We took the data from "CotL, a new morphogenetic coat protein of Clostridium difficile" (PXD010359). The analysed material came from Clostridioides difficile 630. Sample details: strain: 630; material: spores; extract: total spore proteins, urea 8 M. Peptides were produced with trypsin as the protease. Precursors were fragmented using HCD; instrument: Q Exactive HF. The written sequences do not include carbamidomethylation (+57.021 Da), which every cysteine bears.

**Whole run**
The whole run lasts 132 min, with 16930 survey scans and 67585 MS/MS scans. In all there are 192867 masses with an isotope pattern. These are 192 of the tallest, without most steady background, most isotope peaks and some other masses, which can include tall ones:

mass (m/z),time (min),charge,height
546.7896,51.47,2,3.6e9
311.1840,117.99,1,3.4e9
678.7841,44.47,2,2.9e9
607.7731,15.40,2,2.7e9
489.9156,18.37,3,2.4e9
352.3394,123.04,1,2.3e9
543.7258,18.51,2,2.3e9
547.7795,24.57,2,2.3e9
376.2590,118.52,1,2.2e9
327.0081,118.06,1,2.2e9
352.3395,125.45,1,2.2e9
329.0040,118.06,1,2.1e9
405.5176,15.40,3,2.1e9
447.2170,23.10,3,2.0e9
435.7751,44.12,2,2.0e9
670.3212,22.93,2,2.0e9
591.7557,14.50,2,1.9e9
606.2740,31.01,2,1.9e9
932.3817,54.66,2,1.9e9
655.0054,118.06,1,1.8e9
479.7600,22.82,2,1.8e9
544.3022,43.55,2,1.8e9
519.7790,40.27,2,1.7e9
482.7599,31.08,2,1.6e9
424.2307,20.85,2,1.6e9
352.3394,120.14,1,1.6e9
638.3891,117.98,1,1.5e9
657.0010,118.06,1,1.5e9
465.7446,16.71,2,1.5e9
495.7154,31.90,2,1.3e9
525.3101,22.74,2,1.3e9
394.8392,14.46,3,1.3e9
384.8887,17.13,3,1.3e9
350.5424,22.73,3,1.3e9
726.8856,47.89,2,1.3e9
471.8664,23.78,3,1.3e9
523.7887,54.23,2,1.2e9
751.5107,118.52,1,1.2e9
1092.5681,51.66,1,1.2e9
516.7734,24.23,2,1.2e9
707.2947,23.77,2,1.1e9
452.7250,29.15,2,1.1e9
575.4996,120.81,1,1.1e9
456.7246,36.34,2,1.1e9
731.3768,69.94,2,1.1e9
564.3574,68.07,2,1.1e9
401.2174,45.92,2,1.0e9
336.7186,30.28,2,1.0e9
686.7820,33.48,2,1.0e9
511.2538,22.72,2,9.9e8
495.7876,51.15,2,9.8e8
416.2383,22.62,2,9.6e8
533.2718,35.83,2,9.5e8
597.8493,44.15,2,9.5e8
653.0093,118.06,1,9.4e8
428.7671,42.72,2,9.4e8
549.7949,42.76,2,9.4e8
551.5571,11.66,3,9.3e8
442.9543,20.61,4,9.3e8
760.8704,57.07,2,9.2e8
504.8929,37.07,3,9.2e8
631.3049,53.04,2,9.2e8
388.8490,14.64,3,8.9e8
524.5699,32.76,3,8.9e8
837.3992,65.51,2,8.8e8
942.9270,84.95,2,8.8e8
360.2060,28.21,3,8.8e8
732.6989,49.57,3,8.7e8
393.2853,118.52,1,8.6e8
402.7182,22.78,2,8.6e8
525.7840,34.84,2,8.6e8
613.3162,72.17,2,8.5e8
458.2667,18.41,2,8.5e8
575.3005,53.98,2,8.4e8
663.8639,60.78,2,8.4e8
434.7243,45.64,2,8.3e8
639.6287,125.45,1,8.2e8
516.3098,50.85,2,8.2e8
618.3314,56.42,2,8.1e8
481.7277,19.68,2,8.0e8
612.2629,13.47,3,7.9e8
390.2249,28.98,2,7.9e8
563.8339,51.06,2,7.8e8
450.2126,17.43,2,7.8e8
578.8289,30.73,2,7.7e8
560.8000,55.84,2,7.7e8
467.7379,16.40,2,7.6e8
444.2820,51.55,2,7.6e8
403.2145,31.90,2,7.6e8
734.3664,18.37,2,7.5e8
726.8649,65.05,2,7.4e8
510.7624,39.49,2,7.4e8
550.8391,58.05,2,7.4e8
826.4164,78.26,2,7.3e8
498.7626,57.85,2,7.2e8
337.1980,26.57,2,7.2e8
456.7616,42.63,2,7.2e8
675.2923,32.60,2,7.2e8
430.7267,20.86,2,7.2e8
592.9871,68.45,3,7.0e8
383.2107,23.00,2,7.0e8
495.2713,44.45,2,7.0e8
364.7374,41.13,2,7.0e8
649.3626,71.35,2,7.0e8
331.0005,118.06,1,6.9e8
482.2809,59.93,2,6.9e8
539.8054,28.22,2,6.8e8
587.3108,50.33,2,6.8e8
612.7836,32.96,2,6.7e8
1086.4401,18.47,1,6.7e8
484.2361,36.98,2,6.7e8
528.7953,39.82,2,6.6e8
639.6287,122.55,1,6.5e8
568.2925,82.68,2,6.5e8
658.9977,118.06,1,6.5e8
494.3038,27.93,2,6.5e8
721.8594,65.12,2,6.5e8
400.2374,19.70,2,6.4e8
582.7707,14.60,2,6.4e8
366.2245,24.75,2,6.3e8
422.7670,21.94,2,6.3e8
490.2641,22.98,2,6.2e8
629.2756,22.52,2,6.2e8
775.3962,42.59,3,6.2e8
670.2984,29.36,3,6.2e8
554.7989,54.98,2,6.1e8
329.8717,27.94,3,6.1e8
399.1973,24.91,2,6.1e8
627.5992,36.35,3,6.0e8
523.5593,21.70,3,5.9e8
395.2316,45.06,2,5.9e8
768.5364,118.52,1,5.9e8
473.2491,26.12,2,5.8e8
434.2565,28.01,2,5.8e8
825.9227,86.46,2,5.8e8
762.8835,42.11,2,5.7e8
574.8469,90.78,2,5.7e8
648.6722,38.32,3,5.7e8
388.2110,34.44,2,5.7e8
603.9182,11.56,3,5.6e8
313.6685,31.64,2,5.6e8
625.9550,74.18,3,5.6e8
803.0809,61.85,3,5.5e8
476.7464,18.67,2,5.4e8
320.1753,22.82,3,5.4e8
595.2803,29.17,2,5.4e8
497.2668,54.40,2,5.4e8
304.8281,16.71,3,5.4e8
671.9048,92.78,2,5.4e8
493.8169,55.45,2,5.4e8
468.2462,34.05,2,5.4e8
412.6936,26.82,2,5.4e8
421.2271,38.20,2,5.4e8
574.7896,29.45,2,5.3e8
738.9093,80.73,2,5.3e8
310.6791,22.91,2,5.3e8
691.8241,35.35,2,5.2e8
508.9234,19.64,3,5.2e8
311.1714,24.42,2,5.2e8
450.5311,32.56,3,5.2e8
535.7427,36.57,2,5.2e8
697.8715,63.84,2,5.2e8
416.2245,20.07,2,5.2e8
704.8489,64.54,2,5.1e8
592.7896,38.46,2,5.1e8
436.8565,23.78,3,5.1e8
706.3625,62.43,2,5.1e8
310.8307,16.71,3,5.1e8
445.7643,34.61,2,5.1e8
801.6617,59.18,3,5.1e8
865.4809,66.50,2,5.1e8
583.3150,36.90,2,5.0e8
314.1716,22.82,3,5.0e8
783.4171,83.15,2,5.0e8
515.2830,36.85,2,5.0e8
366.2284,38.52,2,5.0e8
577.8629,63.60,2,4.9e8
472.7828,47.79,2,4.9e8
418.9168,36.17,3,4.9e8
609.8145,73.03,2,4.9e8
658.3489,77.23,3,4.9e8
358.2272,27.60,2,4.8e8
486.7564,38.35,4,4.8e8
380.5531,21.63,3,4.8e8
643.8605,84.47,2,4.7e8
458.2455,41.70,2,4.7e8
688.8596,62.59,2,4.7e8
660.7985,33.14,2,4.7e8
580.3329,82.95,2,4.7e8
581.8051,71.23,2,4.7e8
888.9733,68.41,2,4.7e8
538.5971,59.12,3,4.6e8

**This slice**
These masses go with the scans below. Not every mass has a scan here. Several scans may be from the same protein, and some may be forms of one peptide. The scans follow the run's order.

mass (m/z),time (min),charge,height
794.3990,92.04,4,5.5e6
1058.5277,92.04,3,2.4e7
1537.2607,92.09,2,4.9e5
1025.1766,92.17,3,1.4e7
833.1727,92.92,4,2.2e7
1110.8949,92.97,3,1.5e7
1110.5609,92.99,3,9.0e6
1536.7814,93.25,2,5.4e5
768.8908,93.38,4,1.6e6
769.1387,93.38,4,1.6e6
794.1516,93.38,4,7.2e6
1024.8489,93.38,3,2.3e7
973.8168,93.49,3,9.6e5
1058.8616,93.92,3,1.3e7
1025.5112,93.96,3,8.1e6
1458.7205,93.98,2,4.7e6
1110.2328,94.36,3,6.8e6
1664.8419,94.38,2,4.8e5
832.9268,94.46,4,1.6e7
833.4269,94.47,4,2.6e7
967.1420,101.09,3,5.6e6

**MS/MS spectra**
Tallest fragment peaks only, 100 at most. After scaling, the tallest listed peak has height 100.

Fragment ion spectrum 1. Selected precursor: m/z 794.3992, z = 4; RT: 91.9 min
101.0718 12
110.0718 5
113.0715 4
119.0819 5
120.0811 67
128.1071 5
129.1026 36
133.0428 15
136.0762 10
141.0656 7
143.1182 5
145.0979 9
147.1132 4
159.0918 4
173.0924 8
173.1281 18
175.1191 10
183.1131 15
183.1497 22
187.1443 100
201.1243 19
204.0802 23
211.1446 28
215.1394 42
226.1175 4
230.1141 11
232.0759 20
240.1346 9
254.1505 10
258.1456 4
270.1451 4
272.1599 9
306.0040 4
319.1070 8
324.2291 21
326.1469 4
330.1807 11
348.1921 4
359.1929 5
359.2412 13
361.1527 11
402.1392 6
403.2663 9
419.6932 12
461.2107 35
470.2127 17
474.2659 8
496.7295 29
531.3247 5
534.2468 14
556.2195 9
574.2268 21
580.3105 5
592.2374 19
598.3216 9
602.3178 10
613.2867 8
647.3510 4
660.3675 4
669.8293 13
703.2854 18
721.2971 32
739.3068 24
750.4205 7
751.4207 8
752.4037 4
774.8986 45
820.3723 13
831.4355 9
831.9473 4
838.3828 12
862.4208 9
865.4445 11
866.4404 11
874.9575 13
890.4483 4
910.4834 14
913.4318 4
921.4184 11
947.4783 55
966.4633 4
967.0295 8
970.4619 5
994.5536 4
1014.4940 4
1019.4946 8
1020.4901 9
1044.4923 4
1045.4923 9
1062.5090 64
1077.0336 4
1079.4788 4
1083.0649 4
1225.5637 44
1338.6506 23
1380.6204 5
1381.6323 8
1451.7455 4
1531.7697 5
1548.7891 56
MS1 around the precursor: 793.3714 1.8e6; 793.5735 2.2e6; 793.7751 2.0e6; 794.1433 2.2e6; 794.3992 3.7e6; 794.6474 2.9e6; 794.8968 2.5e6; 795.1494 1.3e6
Best candidate: CASTATFVTAGSSLASLPILYN[Deamidated]GTEEQKQK at M+1
Certainty: highly likely
Other candidates: none close
Fragment ions:
120.0811,imm. F
1062.5090,y9
1548.7891,y13
947.4783,y8
774.8986,y13++
1225.5637,y10
129.1026,y1-H2O
721.2971,b7-H2O
211.1446,int(LP)
739.3068,b7
1338.6506,y11
204.0802,a2
183.1497,int(LP-CO)
574.2268,b6-H2O
324.2291,int(LPI)
232.0759,b2
592.2374,b6
201.1243,int(VT)
173.1281,int(VT-CO)
183.1131,int(VT-H2O)
133.0428,a1
910.4834,y16++
820.3723,b8-H2O
874.9575,y15++
669.8293,y11++
101.0718,imm. Q
838.3828,b8
921.4184,b9-H2O
866.4404,y15-NH3++
230.1141,int(TAG)
330.1807,int(TFV-H2O)
602.3178,int(PILYN[Deamidated])
254.1505,int(VTA-H2O)
136.0762,imm. Y
1045.4923,y9-NH3
272.1599,int(VTA)
831.4355,y14++
145.0979,int(TA-CO)
403.2663,y3
613.2867,y10++
173.0924,int(TA)
967.0295,y17++
319.1070,b3
402.1392,b4-H2O
1531.7697,y13-NH3
531.3247,y4
359.1929,int(SSLA)
258.1456,y2-NH3
890.4483,y7
1044.4923,y9-H2O
660.3675,y5
348.1921,int(TFV)
1451.7455,y12
147.1132,y1

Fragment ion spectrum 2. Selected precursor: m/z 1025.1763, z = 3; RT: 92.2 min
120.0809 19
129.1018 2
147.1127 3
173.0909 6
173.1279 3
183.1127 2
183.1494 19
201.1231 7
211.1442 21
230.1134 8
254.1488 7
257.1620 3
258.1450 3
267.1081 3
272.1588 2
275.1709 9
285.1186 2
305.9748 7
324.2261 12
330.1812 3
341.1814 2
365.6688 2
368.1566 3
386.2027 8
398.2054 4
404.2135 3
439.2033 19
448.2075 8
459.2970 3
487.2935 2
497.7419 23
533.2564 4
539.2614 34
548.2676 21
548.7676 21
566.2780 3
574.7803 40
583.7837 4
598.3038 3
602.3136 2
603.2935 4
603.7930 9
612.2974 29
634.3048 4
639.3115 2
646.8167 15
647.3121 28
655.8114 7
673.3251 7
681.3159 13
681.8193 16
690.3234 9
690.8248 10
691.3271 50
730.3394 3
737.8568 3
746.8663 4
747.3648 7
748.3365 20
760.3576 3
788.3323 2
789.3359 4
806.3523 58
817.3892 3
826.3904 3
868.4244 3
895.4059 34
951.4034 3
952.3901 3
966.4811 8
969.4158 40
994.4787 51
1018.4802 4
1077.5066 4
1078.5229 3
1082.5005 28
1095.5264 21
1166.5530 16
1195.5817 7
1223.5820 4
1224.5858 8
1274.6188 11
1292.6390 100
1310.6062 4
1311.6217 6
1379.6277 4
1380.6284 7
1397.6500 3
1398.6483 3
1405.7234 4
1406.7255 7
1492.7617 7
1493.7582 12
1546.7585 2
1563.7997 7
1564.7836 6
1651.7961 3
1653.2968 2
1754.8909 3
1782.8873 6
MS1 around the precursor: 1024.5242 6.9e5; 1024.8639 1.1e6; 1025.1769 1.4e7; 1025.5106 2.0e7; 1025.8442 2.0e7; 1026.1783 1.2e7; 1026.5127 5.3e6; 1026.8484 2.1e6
Best candidate: RCASTATFVTAGSSLASLPILYN[Deamidated]GTEEQK
Certainty: almost certain
Other candidates: none close
Fragment ions:
1292.6390,y11
806.3523,y7
994.4787,b9
691.3271,y6
969.4158,y8
574.7803,b11-H2O++
539.2614,b10-H2O++
895.4059,b8
612.2974,b12++
1082.5005,y9
497.7419,b9++
211.1442,int(LP)
1095.5264,b10
548.7676,b10++ isotope
548.2676,b10++
748.3365,b7
183.1494,int(LP-CO)
120.0809,imm. F
439.2033,b8-H2O++
1166.5530,b11
646.8167,y11++
324.2261,int(LPI)
1493.7582,y13 isotope
1274.6188,y11-H2O
690.8248,b14-H2O++ isotope
690.3234,b14-H2O++
275.1709,y2
230.1134,int(TAG)
966.4811,a9
448.2075,b8++
386.2027,y3-H2O
1492.7617,y13
254.1488,int(VTA-H2O)
655.8114,b13++
747.3648,b15-NH3++
201.1231,int(VT)
1563.7997,y14
1195.5817,y10
1380.6284,b14-NH3
1406.7255,y12 isotope
173.0909,int(TA)
533.2564,y4
603.2935,b12-H2O++
1379.6277,b14-H2O
1405.7234,y12
1077.5066,b10-H2O
634.3048,y5
1223.5820,b12
1310.6062,b13
583.7837,b11++
404.2135,y3
1398.6483,b14 isotope
952.3901,y8-NH3
1397.6500,b14
173.1279,int(VT-CO)
257.1620,y2-H2O
826.3904,b17-NH3++
147.1127,y1
258.1450,y2-NH3
951.4034,y8-H2O
1546.7585,y14-NH3
183.1127,int(VT-H2O)
272.1588,int(VTA)
129.1018,y1-H2O
487.2935,int(PILY)
788.3323,y7-H2O
365.6688,b7-H2O++

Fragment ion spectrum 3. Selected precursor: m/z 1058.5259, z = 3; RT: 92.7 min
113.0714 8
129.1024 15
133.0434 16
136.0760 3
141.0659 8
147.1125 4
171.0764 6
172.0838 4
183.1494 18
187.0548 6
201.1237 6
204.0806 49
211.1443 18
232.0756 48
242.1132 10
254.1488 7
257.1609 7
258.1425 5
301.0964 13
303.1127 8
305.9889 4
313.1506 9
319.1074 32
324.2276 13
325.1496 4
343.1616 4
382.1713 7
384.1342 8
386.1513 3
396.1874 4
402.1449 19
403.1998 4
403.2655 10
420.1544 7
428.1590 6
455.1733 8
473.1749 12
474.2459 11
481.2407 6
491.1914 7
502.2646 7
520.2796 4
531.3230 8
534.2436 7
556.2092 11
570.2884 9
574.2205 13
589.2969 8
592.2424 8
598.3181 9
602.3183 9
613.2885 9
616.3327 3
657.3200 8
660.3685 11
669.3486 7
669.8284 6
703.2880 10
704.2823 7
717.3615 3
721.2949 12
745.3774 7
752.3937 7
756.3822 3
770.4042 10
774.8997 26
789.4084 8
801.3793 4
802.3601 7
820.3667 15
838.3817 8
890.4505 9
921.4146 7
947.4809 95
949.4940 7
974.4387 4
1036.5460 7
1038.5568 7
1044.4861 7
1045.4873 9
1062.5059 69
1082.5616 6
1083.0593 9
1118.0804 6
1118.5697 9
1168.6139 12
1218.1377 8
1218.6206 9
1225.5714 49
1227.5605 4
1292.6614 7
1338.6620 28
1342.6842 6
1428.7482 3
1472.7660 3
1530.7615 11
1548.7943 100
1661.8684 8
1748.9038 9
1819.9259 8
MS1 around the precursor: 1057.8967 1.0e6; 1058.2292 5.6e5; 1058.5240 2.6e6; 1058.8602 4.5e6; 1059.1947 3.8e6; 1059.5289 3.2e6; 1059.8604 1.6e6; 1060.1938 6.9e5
Best candidate: CASTATFVTAGSSLASLPILYN[Deamidated]GTEEQKQK
Certainty: almost certain
Other candidates: none close
Fragment ions:
1548.7943,y13
947.4809,y8
1062.5059,y9
1225.5714,y10
204.0806,a2
232.0756,b2
319.1074,b3
1338.6620,y11
774.8997,y13++
402.1449,b4-H2O
183.1494,int(LP-CO)
211.1443,int(LP)
133.0434,a1
820.3667,b8-H2O
129.1024,y1-H2O
301.0964,b3-H2O
324.2276,int(LPI)
473.1749,b5-H2O
721.2949,b7-H2O
1168.6139,y22++
474.2459,y8++
660.3685,y5
1530.7615,y13-H2O
403.2655,y3
1083.0593,y20++ isotope
1748.9038,y15
613.2885,y10++
1045.4873,y9-NH3
890.4505,y7
602.3183,int(PILYN[Deamidated])
531.3230,y4
838.3817,b8
1819.9259,y16
1218.1377,y23++
592.2424,b6
789.4084,y6
1661.8684,y14
921.4146,b9-H2O
257.1609,y2-H2O
420.1544,b4
491.1914,b5
1044.4861,y9-H2O
669.8284,y11++
1082.5616,y20++
1118.0804,y21++
201.1237,int(VT)
258.1425,y2-NH3
147.1125,y1
136.0760,imm. Y
717.3615,y12-H2O++

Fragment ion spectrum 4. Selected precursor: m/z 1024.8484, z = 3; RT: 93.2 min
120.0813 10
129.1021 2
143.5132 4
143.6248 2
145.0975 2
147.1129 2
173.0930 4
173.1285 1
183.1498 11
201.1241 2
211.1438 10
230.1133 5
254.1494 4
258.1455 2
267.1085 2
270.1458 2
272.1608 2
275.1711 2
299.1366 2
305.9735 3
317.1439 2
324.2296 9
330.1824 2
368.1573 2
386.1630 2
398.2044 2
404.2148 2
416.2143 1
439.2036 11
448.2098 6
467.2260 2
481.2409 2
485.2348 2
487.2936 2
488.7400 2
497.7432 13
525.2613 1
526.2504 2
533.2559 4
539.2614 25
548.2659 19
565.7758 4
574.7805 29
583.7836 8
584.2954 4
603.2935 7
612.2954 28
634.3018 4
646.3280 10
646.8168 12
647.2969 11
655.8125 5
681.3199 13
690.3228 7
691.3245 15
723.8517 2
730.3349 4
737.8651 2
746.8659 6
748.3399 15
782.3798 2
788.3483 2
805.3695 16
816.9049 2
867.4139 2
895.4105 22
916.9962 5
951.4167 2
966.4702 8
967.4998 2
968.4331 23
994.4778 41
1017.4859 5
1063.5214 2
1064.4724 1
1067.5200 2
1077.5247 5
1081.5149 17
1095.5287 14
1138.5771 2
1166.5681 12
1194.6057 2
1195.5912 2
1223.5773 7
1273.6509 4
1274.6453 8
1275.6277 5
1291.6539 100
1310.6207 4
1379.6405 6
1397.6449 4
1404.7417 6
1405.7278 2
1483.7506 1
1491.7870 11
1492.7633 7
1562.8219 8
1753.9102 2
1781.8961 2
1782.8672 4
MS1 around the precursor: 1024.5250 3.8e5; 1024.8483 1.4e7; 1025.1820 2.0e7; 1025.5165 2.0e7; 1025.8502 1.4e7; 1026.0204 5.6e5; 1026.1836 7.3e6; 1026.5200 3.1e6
Relative to scan 2, the neutral mass is about 0.98 Da lighter. Recurring here: scan 2's b13++, b14, y1, y2, y3, y4, y5 and y6. Shifted by that mass: that scan's y7 to 805.3695, y8 to 968.4331, y9 to 1081.5149, y10 to 1194.6057, y11 to 1291.6539.
Best candidate: RCASTATFVTAGSSLASLPILYNGTEEQK
Certainty: almost certain
Other candidates: none close
Fragment ions:
1291.6539,y11
994.4778,b9
574.7805,b11-H2O++
612.2954,b12++
539.2614,b10-H2O++
968.4331,y8
895.4105,b8
548.2659,b10++
1081.5149,y9
805.3695,y7
748.3399,b7
691.3245,y6
1095.5287,b10
497.7432,b9++
1166.5681,b11
646.8168,b13-H2O++
183.1498,int(LP-CO)
439.2036,b8-H2O++
1491.7870,y13
647.2969,b6
120.0813,imm. F
646.3280,y11++
211.1438,int(LP)
324.2296,int(LPI)
1274.6453,y11-NH3
1562.8219,y14
583.7836,b11++
1223.5773,b12
690.3228,b14-H2O++
603.2935,b12-H2O++
448.2098,b8++
1404.7417,y12
1379.6405,b14-H2O
746.8659,b15-H2O++
1077.5247,b10-H2O
655.8125,b13++
230.1133,int(TAG)
634.3018,y5
1273.6509,y11-H2O
533.2559,y4
1310.6207,b13
1397.6449,b14
730.3349,b7-H2O
254.1494,int(VTA-H2O)
173.0930,int(TA)
867.4139,a8
404.2148,y3
201.1241,int(VT)
737.8651,y13-NH3++
1781.8961,b18
258.1455,y2-NH3
1195.5912,a12
145.0975,int(TA-CO)
275.1711,y2
782.3798,b16-H2O++
272.1608,int(VTA)
129.1021,y1-H2O
487.2936,int(PILY)
488.7400,b9-H2O++
788.3483,y7-NH3
1194.6057,y10
1063.5214,y9-H2O
951.4167,y8-NH3
317.1439,b2
147.1129,y1
173.1285,int(VT-CO)

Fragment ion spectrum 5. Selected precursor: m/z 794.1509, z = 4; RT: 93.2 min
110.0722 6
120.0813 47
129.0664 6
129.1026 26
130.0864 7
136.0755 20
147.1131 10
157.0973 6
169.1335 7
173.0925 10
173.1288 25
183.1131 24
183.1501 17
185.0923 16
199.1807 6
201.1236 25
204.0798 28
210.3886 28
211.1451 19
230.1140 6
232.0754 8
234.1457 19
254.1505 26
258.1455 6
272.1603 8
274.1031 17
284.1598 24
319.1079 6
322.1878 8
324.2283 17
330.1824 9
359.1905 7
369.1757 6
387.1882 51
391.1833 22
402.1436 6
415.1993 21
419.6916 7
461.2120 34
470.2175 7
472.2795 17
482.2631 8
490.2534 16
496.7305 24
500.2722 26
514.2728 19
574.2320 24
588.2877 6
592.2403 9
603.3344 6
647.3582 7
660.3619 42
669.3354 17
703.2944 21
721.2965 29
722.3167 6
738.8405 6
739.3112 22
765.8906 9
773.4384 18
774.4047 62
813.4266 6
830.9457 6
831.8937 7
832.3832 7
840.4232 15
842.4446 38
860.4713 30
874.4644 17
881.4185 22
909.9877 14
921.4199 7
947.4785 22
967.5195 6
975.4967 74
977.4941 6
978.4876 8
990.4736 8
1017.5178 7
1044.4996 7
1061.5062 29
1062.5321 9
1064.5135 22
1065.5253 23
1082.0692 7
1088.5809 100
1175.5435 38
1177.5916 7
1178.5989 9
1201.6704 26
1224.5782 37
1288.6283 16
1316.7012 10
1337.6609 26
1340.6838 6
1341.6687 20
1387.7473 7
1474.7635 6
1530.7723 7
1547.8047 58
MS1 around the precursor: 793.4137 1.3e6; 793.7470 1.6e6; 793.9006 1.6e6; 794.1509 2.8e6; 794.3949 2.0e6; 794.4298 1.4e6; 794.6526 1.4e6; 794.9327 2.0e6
Best candidate: CASTATFVTAGSSLASLPILYNGTEEQKQK at M+1
Certainty: almost certain
Other candidates: none close
Fragment ions:
774.4047,y13++
1547.8047,y13
120.0813,imm. F
660.3619,y5
1224.5782,y10
1061.5062,y9
721.2965,b7-H2O
204.0798,a2
129.1026,y1-H2O
254.1505,int(VTA-H2O)
1337.6609,y11
574.2320,b6-H2O
947.4785,y8
739.3112,b7
136.0755,imm. Y
874.4644,y15++
669.3354,y11++
324.2283,int(LPI)
909.9877,y16++
147.1131,y1
765.8906,y13-NH3++
592.2403,b6
272.1603,int(VTA)
232.0754,b2
359.1905,int(SSLA)
130.0864,y1-NH3
1044.4996,y9-NH3
921.4199,b9-H2O
1530.7723,y13-NH3
1082.0692,y20++
830.9457,y14++
319.1079,b3
402.1436,b4-H2O
230.1140,int(TAG)
258.1455,y2-NH3

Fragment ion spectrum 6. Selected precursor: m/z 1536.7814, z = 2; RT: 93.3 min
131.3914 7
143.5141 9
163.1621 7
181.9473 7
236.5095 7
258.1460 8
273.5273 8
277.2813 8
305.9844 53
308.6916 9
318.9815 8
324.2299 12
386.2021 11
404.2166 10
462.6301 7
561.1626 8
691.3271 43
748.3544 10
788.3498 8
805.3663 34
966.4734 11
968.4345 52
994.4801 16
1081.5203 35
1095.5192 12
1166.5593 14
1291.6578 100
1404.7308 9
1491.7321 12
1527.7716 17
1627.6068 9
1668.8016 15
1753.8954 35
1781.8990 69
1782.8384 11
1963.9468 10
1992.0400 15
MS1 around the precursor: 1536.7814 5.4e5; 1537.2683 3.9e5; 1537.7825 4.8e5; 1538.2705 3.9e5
The same neutral mass as scan 4, at another charge and at about the same time. Shared peaks include that scan's b18, y3, y6, y7, y8, y9, y11 and y12.
Best candidate: RCASTATFVTAGSSLASLPILYNGTEEQK
Certainty: highly likely
Other candidates: none close
Fragment ions:
1291.6578,y11
1781.8990,b18
968.4345,y8
691.3271,y6
1753.8954,a18
1081.5203,y9
805.3663,y7
1527.7716,prec-H2O++
994.4801,b9
1668.8016,b17
1992.0400,b20
1166.5593,b11
324.2299,int(LPI)
1095.5192,b10
386.2021,y3-H2O
748.3544,b7
404.2166,y3
1404.7308,y12
788.3498,y7-NH3
258.1460,y2-NH3

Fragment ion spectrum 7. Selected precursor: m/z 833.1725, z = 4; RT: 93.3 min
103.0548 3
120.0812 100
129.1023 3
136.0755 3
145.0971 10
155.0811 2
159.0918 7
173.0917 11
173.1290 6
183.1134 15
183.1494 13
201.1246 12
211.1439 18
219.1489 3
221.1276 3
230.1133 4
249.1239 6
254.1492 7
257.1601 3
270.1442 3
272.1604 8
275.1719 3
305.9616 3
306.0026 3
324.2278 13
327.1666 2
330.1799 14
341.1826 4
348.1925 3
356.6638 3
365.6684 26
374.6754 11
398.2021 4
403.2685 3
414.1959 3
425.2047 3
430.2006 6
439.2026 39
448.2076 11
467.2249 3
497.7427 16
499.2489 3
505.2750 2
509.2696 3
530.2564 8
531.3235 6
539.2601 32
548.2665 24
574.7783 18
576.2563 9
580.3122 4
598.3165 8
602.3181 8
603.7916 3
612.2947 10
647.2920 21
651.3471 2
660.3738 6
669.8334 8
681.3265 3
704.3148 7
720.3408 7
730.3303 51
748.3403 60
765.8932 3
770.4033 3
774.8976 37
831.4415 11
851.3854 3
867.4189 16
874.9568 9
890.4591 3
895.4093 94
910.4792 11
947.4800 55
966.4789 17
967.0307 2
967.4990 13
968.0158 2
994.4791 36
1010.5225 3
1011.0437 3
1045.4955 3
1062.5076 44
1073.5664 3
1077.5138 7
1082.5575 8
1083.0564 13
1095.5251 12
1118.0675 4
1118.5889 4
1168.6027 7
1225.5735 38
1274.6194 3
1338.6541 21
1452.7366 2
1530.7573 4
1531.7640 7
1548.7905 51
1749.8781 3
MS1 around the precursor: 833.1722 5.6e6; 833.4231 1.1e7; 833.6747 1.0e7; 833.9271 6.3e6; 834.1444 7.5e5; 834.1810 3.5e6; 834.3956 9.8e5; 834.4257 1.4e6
Relative to scan 3, the neutral mass is about 156.11 Da heavier. Shared peaks include scan 3's y9, y10, y11, y11++, y13, y13++, y20++ and y22++. Moved by the same mass: scan 3's b4 to 576.2563 (b5 here), b5 to 647.2920 (b6 here), b6 to 748.3403 (b7 here), b8 to 994.4791 (b9 here).
Best candidate: RCASTATFVTAGSSLASLPILYN[Deamidated]GTEEQKQK
Certainty: almost certain
Other candidates: none close
Fragment ions:
120.0812,imm. F
895.4093,b8
748.3403,b7
947.4800,y8
730.3303,b7-H2O
1548.7905,y13
1062.5076,y9
439.2026,b8-H2O++
1225.5735,y10
774.8976,y13++
994.4791,b9
539.2601,b10-H2O++
365.6684,b7-H2O++
548.2665,b10++
1338.6541,y11
647.2920,b6
211.1439,int(LP)
574.7783,b11-H2O++
966.4789,a9
497.7427,b9++
867.4189,a8
183.1134,int(VT-H2O)
330.1799,int(TFV-H2O)
1083.0564,y20++ isotope
183.1494,int(LP-CO)
324.2278,int(LPI)
201.1246,int(VT)
1095.5251,b10
374.6754,b7++
448.2076,b8++
173.0917,int(TA)
910.4792,y16++
831.4415,y14++
612.2947,b12++
145.0971,int(TA-CO)
874.9568,y15++
576.2563,b5
602.3181,int(PILYN[Deamidated])
272.1604,int(VTA)
669.8334,y11++
1082.5575,y20++
254.1492,int(VTA-H2O)
1168.6027,y22++
1531.7640,y13-NH3
1077.5138,b10-H2O
720.3408,a7
173.1290,int(VT-CO)
531.3235,y4
249.1239,int(TF)
660.3738,y5
230.1133,int(TAG)
129.1023,y1-H2O
403.2685,y3
765.8932,y13-H2O++
257.1601,y2-H2O
136.0755,imm. Y
275.1719,y2
221.1276,int(TF-CO)
348.1925,int(TFV)
890.4591,y7
155.0811,int(TA-H2O)

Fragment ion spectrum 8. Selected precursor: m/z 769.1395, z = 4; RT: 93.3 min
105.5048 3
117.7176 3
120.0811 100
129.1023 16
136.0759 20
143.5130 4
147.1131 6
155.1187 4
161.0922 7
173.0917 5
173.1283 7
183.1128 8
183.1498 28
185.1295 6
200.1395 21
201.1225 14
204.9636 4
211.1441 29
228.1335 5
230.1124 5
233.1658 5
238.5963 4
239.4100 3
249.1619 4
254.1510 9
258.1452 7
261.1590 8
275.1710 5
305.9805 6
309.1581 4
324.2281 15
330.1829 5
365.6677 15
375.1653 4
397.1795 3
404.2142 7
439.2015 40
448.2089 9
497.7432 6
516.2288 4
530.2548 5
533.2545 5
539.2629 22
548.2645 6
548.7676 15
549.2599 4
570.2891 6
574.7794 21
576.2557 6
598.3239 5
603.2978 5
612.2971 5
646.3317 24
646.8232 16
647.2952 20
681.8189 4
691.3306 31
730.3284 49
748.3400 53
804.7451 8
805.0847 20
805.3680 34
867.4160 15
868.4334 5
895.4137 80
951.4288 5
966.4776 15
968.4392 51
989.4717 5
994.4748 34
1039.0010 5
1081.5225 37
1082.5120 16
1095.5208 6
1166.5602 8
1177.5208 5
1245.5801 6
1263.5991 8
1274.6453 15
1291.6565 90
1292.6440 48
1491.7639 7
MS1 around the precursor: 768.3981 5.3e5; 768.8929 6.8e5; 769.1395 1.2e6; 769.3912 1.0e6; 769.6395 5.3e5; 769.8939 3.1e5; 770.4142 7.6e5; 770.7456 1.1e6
Best candidate: RCASTATFVTAGSSLASLPILYNGTEEQK at M+1
Certainty: almost certain
Other candidates: none close
Fragment ions:
120.0811,imm. F
1291.6565,y11
895.4137,b8
748.3400,b7
968.4392,y8
730.3284,b7-H2O
439.2015,b8-H2O++
1081.5225,y9
805.3680,y7
994.4748,b9
691.3306,y6
211.1441,int(LP)
183.1498,int(LP-CO)
646.3317,y11++
539.2629,b10-H2O++
574.7794,b11-H2O++
647.2952,b6
136.0759,imm. Y
129.1023,y1-H2O
966.4776,a9
1274.6453,y11-NH3
548.7676,b10++ isotope
365.6677,b7-H2O++
867.4160,a8
324.2281,int(LPI)
201.1225,int(VT)
448.2089,b8++
183.1128,int(VT-H2O)
1166.5602,b11
404.2142,y3
258.1452,y2-NH3
1491.7639,y13
173.1283,int(VT-CO)
1095.5208,b10
548.2645,b10++
185.1295,int(LA)
147.1131,y1
497.7432,b9++
576.2557,b5
275.1710,y2
603.2978,b12-H2O++
612.2971,b12++
533.2545,y4
173.0917,int(TA)
230.1124,int(TAG)
516.2288,y4-NH3

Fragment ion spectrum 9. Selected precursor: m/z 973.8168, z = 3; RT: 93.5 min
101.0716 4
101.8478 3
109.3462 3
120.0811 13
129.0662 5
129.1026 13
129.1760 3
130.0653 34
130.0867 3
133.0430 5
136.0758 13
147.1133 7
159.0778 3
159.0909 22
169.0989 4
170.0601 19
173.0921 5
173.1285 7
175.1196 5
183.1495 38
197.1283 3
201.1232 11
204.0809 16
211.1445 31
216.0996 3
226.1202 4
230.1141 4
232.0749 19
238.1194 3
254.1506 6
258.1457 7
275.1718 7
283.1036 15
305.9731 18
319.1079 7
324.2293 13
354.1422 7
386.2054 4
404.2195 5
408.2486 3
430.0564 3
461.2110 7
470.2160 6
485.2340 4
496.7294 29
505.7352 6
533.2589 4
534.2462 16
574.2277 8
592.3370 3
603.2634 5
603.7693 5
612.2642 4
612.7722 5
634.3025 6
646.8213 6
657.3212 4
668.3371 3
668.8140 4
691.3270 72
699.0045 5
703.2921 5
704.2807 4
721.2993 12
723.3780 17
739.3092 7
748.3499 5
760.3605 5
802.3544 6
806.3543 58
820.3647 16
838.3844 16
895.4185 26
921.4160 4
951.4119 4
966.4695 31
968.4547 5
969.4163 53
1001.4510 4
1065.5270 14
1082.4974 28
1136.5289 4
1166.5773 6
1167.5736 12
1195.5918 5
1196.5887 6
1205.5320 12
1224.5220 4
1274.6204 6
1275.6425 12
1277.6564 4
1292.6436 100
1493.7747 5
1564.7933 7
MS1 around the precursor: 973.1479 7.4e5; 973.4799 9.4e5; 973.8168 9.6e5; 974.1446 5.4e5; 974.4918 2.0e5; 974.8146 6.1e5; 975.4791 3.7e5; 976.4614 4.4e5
Best candidate: CASTATFVTAGSSLASLPILYN[Deamidated]GTEEQK at M+2
Certainty: highly likely
Other candidates: none close
Fragment ions:
1292.6436,y11
691.3270,y6
806.3543,y7
969.4163,y8
183.1495,int(LP-CO)
211.1445,int(LP)
1082.4974,y9
232.0749,b2
204.0809,a2
820.3647,b8-H2O
838.3844,b8
120.0811,imm. F
324.2293,int(LPI)
129.1026,y1-H2O
136.0758,imm. Y
721.2993,b7-H2O
201.1232,int(VT)
574.2277,b6-H2O
319.1079,b3
173.1285,int(VT-CO)
147.1133,y1
258.1457,y2-NH3
275.1718,y2
739.3092,b7
1196.5887,y10 isotope
646.8213,y11++
1274.6204,y11-H2O
634.3025,y5
173.0921,int(TA)
129.0662,int(AG)
1195.5918,y10
404.2195,y3
133.0430,a1
386.2054,y3-H2O
230.1141,int(TAG)
533.2589,y4
921.4160,b9-H2O
101.0716,imm. Q
951.4119,y8-H2O
159.0778,int(AS)
216.0996,int(AGS)
130.0867,y1-NH3

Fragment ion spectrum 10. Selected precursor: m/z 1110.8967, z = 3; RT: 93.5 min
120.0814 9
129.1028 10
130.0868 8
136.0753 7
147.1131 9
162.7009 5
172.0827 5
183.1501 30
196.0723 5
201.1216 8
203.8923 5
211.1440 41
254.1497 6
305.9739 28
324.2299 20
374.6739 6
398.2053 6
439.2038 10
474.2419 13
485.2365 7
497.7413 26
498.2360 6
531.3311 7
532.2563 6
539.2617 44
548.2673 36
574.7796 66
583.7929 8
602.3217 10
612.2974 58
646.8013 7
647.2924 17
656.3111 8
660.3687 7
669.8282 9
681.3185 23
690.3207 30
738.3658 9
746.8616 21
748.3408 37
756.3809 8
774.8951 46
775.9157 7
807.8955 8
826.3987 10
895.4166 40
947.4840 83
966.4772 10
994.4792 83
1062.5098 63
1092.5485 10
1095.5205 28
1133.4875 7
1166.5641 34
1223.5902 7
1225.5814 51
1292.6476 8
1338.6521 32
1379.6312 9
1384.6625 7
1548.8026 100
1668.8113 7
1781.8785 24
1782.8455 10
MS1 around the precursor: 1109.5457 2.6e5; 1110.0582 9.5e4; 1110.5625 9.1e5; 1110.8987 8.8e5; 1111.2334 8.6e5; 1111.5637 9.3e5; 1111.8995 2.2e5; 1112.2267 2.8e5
Best candidate: RCASTATFVTAGSSLASLPILYN[Deamidated]GTEEQKQK at M+1
Certainty: highly likely
Other candidates: none close
Fragment ions:
1548.8026,y13
994.4792,b9
947.4840,y8
574.7796,b11-H2O++
1062.5098,y9
612.2974,b12++
1225.5814,y10
774.8951,y13++
539.2617,b10-H2O++
211.1440,int(LP)
895.4166,b8
748.3408,b7
548.2673,b10++
1166.5641,b11
1338.6521,y11
183.1501,int(LP-CO)
690.3207,b14-H2O++
1095.5205,b10
497.7413,b9++
1781.8785,b18
746.8616,b15-H2O++
324.2299,int(LPI)
647.2924,b6
474.2419,y8++
129.1028,y1-H2O
602.3217,int(PILYN[Deamidated])
826.3987,b17-NH3++
439.2038,b8-H2O++
1379.6312,b14-H2O
669.8282,y11++
147.1131,y1
120.0814,imm. F
583.7929,b11++
201.1216,int(VT)
130.0868,y1-NH3
136.0753,imm. Y
660.3687,y5
1223.5902,b12
531.3311,y4
1668.8113,b17
646.8013,b13-H2O++
374.6739,b7++

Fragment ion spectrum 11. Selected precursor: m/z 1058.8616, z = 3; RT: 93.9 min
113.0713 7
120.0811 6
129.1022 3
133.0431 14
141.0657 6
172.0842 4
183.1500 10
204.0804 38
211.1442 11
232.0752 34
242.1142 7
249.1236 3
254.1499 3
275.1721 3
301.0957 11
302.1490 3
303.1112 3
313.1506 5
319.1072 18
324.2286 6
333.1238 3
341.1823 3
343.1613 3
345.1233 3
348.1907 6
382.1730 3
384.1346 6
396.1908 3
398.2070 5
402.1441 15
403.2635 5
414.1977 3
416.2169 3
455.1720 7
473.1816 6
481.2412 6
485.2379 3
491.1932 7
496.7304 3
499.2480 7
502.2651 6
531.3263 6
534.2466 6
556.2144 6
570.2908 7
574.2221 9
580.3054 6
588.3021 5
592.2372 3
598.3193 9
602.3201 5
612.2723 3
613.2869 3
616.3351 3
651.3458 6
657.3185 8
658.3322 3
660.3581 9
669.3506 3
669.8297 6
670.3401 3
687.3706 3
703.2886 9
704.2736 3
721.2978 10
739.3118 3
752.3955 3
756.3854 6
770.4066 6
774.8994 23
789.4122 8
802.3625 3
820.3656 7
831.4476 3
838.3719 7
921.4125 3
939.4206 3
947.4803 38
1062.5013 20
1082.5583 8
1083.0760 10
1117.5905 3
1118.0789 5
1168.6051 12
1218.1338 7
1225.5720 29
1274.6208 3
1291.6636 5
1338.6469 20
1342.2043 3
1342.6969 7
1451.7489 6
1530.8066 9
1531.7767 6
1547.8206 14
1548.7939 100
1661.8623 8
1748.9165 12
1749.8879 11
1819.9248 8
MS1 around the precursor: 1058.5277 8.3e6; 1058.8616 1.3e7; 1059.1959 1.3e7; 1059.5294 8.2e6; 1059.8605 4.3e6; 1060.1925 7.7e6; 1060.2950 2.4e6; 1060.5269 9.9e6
Best candidate: CASTATFVTAGSSLASLPILYN[Deamidated]GTEEQKQK at M+1
Certainty: highly likely
Other candidates: none close
Fragment ions:
1548.7939,y13
204.0804,a2
947.4803,y8
232.0752,b2
1225.5720,y10
774.8994,y13++
1062.5013,y9
1338.6469,y11
319.1072,b3
402.1441,b4-H2O
133.0431,a1
1168.6051,y22++
1748.9165,y15
211.1442,int(LP)
301.0957,b3-H2O
721.2978,b7-H2O
183.1500,int(LP-CO)
574.2221,b6-H2O
660.3581,y5
1530.8066,y13-H2O
1819.9248,y16
789.4122,y6
1661.8623,y14
1082.5583,y20++
820.3656,b8-H2O
1218.1338,y23++
1342.6969,y25++ isotope
491.1932,b5
838.3719,b8
473.1816,b5-H2O
1451.7489,y12
531.3263,y4
348.1907,int(TFV)
1531.7767,y13-NH3
120.0811,imm. F
669.8297,y11++
324.2286,int(LPI)
1118.0789,y21++
403.2635,y3
602.3201,int(PILYN[Deamidated])
1291.6636,y24++
1342.2043,y25++
831.4476,y14++
275.1721,y2
129.1022,y1-H2O
739.3118,b7
921.4125,b9-H2O
249.1236,int(TF)
592.2372,b6
939.4206,b9
613.2869,y10++

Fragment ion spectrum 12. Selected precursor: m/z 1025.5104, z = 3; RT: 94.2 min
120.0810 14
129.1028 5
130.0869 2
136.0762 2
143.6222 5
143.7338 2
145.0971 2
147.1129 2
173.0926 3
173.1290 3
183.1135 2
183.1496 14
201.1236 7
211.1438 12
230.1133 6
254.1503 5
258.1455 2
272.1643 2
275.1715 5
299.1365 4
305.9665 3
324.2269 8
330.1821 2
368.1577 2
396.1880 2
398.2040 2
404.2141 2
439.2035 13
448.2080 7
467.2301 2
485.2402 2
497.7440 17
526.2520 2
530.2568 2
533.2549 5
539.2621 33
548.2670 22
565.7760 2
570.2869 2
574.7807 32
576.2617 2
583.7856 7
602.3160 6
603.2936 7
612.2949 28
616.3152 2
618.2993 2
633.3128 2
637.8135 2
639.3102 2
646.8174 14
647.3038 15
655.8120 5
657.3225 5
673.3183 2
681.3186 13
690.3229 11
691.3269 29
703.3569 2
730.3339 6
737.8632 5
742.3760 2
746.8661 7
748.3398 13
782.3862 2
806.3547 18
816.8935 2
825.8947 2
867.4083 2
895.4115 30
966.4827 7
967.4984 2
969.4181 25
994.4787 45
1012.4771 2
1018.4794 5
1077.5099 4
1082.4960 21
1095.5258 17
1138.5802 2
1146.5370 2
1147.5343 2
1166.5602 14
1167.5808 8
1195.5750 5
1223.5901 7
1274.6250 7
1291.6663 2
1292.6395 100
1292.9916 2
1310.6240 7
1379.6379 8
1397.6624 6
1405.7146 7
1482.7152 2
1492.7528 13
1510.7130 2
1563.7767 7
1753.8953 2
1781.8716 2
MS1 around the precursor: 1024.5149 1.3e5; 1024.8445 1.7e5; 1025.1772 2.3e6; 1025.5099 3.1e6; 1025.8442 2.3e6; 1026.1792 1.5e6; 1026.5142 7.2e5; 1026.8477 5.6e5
Best candidate: RCASTATFVTAGSSLASLPILYN[Deamidated]GTEEQK at M+1
Certainty: highly likely
Other candidates: none close
Fragment ions:
1292.6395,y11
994.4787,b9
539.2621,b10-H2O++
574.7807,b11-H2O++
895.4115,b8
691.3269,y6
612.2949,b12++
969.4181,y8
548.2670,b10++
1082.4960,y9
806.3547,y7
497.7440,b9++
1095.5258,b10
183.1496,int(LP-CO)
120.0810,imm. F
1166.5602,b11
646.8174,y11++
748.3398,b7
1492.7528,y13
439.2035,b8-H2O++
211.1438,int(LP)
690.3229,b14-H2O++
1379.6379,b14-H2O
324.2269,int(LPI)
448.2080,b8++
966.4827,a9
1563.7767,y14
1223.5901,b12
583.7856,b11++
1405.7146,y12
603.2936,b12-H2O++
1274.6250,y11-H2O
1310.6240,b13
201.1236,int(VT)
230.1133,int(TAG)
730.3339,b7-H2O
602.3160,int(PILYN[Deamidated])
1397.6624,b14
655.8120,b13++
1195.5750,y10
275.1715,y2
129.1028,y1-H2O
533.2549,y4
1077.5099,b10-H2O
173.0926,int(TA)
173.1290,int(VT-CO)
130.0869,y1-NH3
404.2141,y3
147.1129,y1
1781.8716,b18
258.1455,y2-NH3
1753.8953,a18
183.1135,int(VT-H2O)
637.8135,y11-H2O++
703.3569,y12++
136.0762,imm. Y
825.8947,b17-H2O++
673.3183,y6-H2O
1510.7130,b15
1291.6663,y25-NH3++
145.0971,int(TA-CO)
576.2617,b5

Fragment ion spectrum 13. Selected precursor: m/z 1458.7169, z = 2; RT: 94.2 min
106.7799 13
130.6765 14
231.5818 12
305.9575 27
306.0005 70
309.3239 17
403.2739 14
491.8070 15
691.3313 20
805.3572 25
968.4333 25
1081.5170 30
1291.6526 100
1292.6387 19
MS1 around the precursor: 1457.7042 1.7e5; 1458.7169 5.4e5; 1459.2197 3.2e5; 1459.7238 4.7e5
Against scan 4, this peptide measures about 156.10 Da lighter. Shared peaks include that scan's y6, y8, y9 and y11.
Best candidate: CASTATFVTAGSSLASLPILYNGTEEQK
Certainty: about even
Other candidates: none close
Fragment ions:
1291.6526,y11
1081.5170,y9
968.4333,y8
691.3313,y6

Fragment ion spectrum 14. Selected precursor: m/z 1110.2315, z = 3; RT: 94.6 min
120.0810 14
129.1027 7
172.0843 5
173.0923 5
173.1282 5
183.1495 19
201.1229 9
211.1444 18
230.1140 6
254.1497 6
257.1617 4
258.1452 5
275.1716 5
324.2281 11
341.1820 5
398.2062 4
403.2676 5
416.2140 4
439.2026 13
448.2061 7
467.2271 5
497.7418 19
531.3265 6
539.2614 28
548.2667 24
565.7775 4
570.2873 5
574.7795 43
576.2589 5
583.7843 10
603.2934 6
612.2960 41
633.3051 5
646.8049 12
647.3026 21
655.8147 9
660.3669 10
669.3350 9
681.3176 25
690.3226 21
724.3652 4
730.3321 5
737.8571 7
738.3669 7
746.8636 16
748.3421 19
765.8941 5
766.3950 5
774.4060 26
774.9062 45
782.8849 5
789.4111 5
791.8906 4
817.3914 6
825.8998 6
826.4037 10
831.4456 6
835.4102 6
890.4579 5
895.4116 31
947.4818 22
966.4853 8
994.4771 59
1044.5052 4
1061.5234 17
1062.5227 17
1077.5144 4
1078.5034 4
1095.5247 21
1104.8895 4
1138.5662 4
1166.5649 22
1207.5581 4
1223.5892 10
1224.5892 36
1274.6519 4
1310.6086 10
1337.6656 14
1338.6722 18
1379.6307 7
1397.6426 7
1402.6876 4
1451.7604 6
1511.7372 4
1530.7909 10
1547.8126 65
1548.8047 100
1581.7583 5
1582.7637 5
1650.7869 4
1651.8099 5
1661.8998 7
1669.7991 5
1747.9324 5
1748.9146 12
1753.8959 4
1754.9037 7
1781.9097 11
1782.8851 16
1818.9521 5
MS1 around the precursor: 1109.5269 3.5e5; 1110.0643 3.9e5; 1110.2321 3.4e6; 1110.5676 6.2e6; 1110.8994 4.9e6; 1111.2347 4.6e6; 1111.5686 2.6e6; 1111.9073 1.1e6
Relative to scan 7, the neutral mass is about 0.99 Da lighter. The peaks in common include scan 7's b10++, b12++, y2, y3, y4, y5, y7 and y8. Shifted by that mass, divided by the ion's charge: scan 7's y9 to 1061.5234, y10 to 1224.5892, y11 to 1337.6656, y11++ to 669.3350, y13 to 1547.8126.
Best candidate: RCASTATFVTAGSSLASLPILYNGTEEQKQK
Certainty: almost certain
Other candidates: none close
Fragment ions:
1548.8047,y13 isotope
1547.8126,y13
994.4771,b9
774.9062,y13++ isotope
574.7795,b11-H2O++
612.2960,b12++
1224.5892,y10
895.4116,b8
539.2614,b10-H2O++
774.4060,y13++
548.2667,b10++
947.4818,y8
1166.5649,b11
1095.5247,b10
690.3226,b14-H2O++
647.3026,b6
748.3421,b7
183.1495,int(LP-CO)
497.7418,b9++
211.1444,int(LP)
1338.6722,y11 isotope
1062.5227,y9 isotope
1061.5234,y9
746.8636,b15-H2O++
1337.6656,y11
120.0810,imm. F
439.2026,b8-H2O++
646.8049,b13-H2O++
324.2281,int(LPI)
1781.9097,b18
1223.5892,b12
1530.7909,y13-NH3
660.3669,y5
1310.6086,b13
826.4037,b17-H2O++ isotope
583.7843,b11++
669.3350,y11++
655.8147,b13++
201.1229,int(VT)
966.4853,a9
1754.9037,a18 isotope
448.2061,b8++
1397.6426,b14
1379.6307,b14-H2O
129.1027,y1-H2O
531.3265,y4
230.1140,int(TAG)
825.8998,b17-H2O++
603.2934,b12-H2O++
403.2676,y3
789.4111,y6
1747.9324,y15
258.1452,y2-NH3
766.3950,y13-NH3++ isotope
275.1716,y2
1582.7637,b16 isotope
782.8849,b16-NH3++
765.8941,y13-NH3++
890.4579,y7
173.1282,int(VT-CO)
1581.7583,b16
730.3321,b7-H2O
576.2589,b5
173.0923,int(TA)
1818.9521,y16
1753.8959,a18
1078.5034,b10-NH3
257.1617,y2-H2O
1044.5052,y9-NH3
1138.5662,a11
1077.5144,b10-H2O
1650.7869,b17-H2O
1207.5581,y10-NH3

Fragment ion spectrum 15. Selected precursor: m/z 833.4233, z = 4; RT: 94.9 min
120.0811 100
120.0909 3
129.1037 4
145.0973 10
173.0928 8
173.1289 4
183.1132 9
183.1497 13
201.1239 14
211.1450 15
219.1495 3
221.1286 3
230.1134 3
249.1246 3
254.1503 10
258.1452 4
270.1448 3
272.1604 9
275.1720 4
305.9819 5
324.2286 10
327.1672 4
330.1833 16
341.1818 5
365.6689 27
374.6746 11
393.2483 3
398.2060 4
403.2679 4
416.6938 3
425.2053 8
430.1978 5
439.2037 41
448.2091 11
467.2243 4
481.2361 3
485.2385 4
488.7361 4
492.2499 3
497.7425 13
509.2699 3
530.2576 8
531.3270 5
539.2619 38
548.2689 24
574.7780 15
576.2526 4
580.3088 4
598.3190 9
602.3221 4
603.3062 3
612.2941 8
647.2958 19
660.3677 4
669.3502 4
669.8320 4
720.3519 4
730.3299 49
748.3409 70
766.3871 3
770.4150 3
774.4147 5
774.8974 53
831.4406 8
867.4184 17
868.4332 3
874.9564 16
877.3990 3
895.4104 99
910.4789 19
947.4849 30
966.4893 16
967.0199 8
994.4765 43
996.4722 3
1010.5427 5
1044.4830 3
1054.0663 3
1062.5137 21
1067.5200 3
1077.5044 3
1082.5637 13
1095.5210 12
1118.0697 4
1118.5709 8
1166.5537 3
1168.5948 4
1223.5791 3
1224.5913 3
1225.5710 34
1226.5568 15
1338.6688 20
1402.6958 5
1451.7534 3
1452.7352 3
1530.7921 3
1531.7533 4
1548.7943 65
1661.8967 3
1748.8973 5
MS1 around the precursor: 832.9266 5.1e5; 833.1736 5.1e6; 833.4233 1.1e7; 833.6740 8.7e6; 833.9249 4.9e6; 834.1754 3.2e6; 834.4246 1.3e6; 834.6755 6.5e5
Best candidate: RCASTATFVTAGSSLASLPILYN[Deamidated]GTEEQKQK at M+1
Certainty: highly likely
Other candidates: none close
Fragment ions:
120.0811,imm. F
895.4104,b8
748.3409,b7
1548.7943,y13
774.8974,y13++
730.3299,b7-H2O
994.4765,b9
439.2037,b8-H2O++
539.2619,b10-H2O++
1225.5710,y10
947.4849,y8
365.6689,b7-H2O++
548.2689,b10++
1062.5137,y9
1338.6688,y11
910.4789,y16++
647.2958,b6
867.4184,a8
966.4893,a9
874.9564,y15++
211.1450,int(LP)
574.7780,b11-H2O++
201.1239,int(VT)
497.7425,b9++
183.1497,int(LP-CO)
1082.5637,y20++
1095.5210,b10
448.2091,b8++
374.6746,b7++
324.2286,int(LPI)
254.1503,int(VTA-H2O)
145.0973,int(TA-CO)
183.1132,int(VT-H2O)
272.1604,int(VTA)
831.4406,y14++
612.2941,b12++
173.0928,int(TA)
967.0199,y17++
1118.5709,y21++ isotope
531.3270,y4
1748.8973,y15
1010.5427,y18++
1118.0697,y21++
660.3677,y5
403.2679,y3
275.1720,y2
669.8320,y11++
720.3519,a7
576.2526,b5
258.1452,y2-NH3
602.3221,int(PILYN[Deamidated])
129.1037,y1-H2O
173.1289,int(VT-CO)
1531.7533,y13-NH3
488.7361,b9-H2O++
1168.5948,y22++
1166.5537,b11
1224.5913,b12 isotope
249.1246,int(TF)
1223.5791,b12
1530.7921,y13-H2O
1077.5044,b10-H2O
877.3990,b8-H2O
1054.0663,y19++
766.3871,y13-NH3++
1661.8967,y14
1044.4830,y9-H2O
1451.7534,y12
230.1134,int(TAG)
221.1286,int(TF-CO)

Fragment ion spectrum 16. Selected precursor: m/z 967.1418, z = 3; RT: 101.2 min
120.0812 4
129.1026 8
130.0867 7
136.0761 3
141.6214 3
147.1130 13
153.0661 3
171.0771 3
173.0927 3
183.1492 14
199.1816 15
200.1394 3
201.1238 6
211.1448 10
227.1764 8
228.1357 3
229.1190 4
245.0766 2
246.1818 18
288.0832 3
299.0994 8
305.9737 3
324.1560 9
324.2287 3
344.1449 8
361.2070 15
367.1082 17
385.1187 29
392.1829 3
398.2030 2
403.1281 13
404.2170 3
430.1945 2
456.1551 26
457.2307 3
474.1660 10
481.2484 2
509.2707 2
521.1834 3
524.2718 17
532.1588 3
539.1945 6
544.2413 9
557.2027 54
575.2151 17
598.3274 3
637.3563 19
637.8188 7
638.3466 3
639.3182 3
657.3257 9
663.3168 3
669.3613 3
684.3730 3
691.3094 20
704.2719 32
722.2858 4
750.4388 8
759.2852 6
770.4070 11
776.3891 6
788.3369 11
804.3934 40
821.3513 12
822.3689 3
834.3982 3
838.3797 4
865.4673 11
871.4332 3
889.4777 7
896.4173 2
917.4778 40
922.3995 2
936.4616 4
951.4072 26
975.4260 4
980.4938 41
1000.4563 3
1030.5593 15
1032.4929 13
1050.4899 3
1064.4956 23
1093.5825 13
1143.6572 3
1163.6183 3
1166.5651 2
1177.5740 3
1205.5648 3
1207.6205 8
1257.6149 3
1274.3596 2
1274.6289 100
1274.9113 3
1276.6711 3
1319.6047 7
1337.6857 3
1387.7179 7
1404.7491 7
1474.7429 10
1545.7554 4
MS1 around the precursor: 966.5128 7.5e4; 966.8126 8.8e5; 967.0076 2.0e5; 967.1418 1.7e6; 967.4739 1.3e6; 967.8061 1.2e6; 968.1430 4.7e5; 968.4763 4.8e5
Best candidate: no reliable match

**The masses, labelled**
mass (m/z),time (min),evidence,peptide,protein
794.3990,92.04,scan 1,CASTATFVTAGSSLASLPILYN[Deamidated]GTEEQKQK at M+1,acdB
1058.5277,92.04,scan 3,CASTATFVTAGSSLASLPILYN[Deamidated]GTEEQKQK,acdB
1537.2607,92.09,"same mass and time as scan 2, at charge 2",RCASTATFVTAGSSLASLPILYN[Deamidated]GTEEQK,acdB
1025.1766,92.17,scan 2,RCASTATFVTAGSSLASLPILYN[Deamidated]GTEEQK,acdB
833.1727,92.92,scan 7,RCASTATFVTAGSSLASLPILYN[Deamidated]GTEEQKQK,acdB
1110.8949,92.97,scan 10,RCASTATFVTAGSSLASLPILYN[Deamidated]GTEEQKQK at M+1,acdB
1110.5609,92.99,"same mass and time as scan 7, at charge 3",RCASTATFVTAGSSLASLPILYN[Deamidated]GTEEQKQK,acdB
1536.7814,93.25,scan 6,RCASTATFVTAGSSLASLPILYNGTEEQK,acdB
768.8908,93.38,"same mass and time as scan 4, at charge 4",RCASTATFVTAGSSLASLPILYNGTEEQK,acdB
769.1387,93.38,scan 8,RCASTATFVTAGSSLASLPILYNGTEEQK at M+1,acdB
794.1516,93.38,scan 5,CASTATFVTAGSSLASLPILYNGTEEQKQK at M+1,acdB
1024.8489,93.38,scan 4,RCASTATFVTAGSSLASLPILYNGTEEQK,acdB
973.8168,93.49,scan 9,CASTATFVTAGSSLASLPILYN[Deamidated]GTEEQK at M+2,acdB
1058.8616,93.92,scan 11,CASTATFVTAGSSLASLPILYN[Deamidated]GTEEQKQK at M+1,acdB
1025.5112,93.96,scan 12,RCASTATFVTAGSSLASLPILYN[Deamidated]GTEEQK at M+1,acdB
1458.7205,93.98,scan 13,CASTATFVTAGSSLASLPILYNGTEEQK (uncertain),"acdB, if the peptide is right"
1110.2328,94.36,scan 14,RCASTATFVTAGSSLASLPILYNGTEEQKQK,acdB
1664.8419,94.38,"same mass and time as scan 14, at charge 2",RCASTATFVTAGSSLASLPILYNGTEEQKQK,acdB
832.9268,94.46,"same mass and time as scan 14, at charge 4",RCASTATFVTAGSSLASLPILYNGTEEQKQK,acdB
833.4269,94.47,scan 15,RCASTATFVTAGSSLASLPILYN[Deamidated]GTEEQKQK at M+1,acdB
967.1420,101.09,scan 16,not assigned,-

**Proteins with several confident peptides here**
- Scans 1, 2, 3, 4, 5, 6, 7, 8, 9, 10, 11, 12, 14 and 15: 4 peptides of Acyl-CoA dehydrogenase, short-chain specific (acdB, Q188I5). These scans cover residues 77-107 of its 377 residues. Scan 13 may belong here too.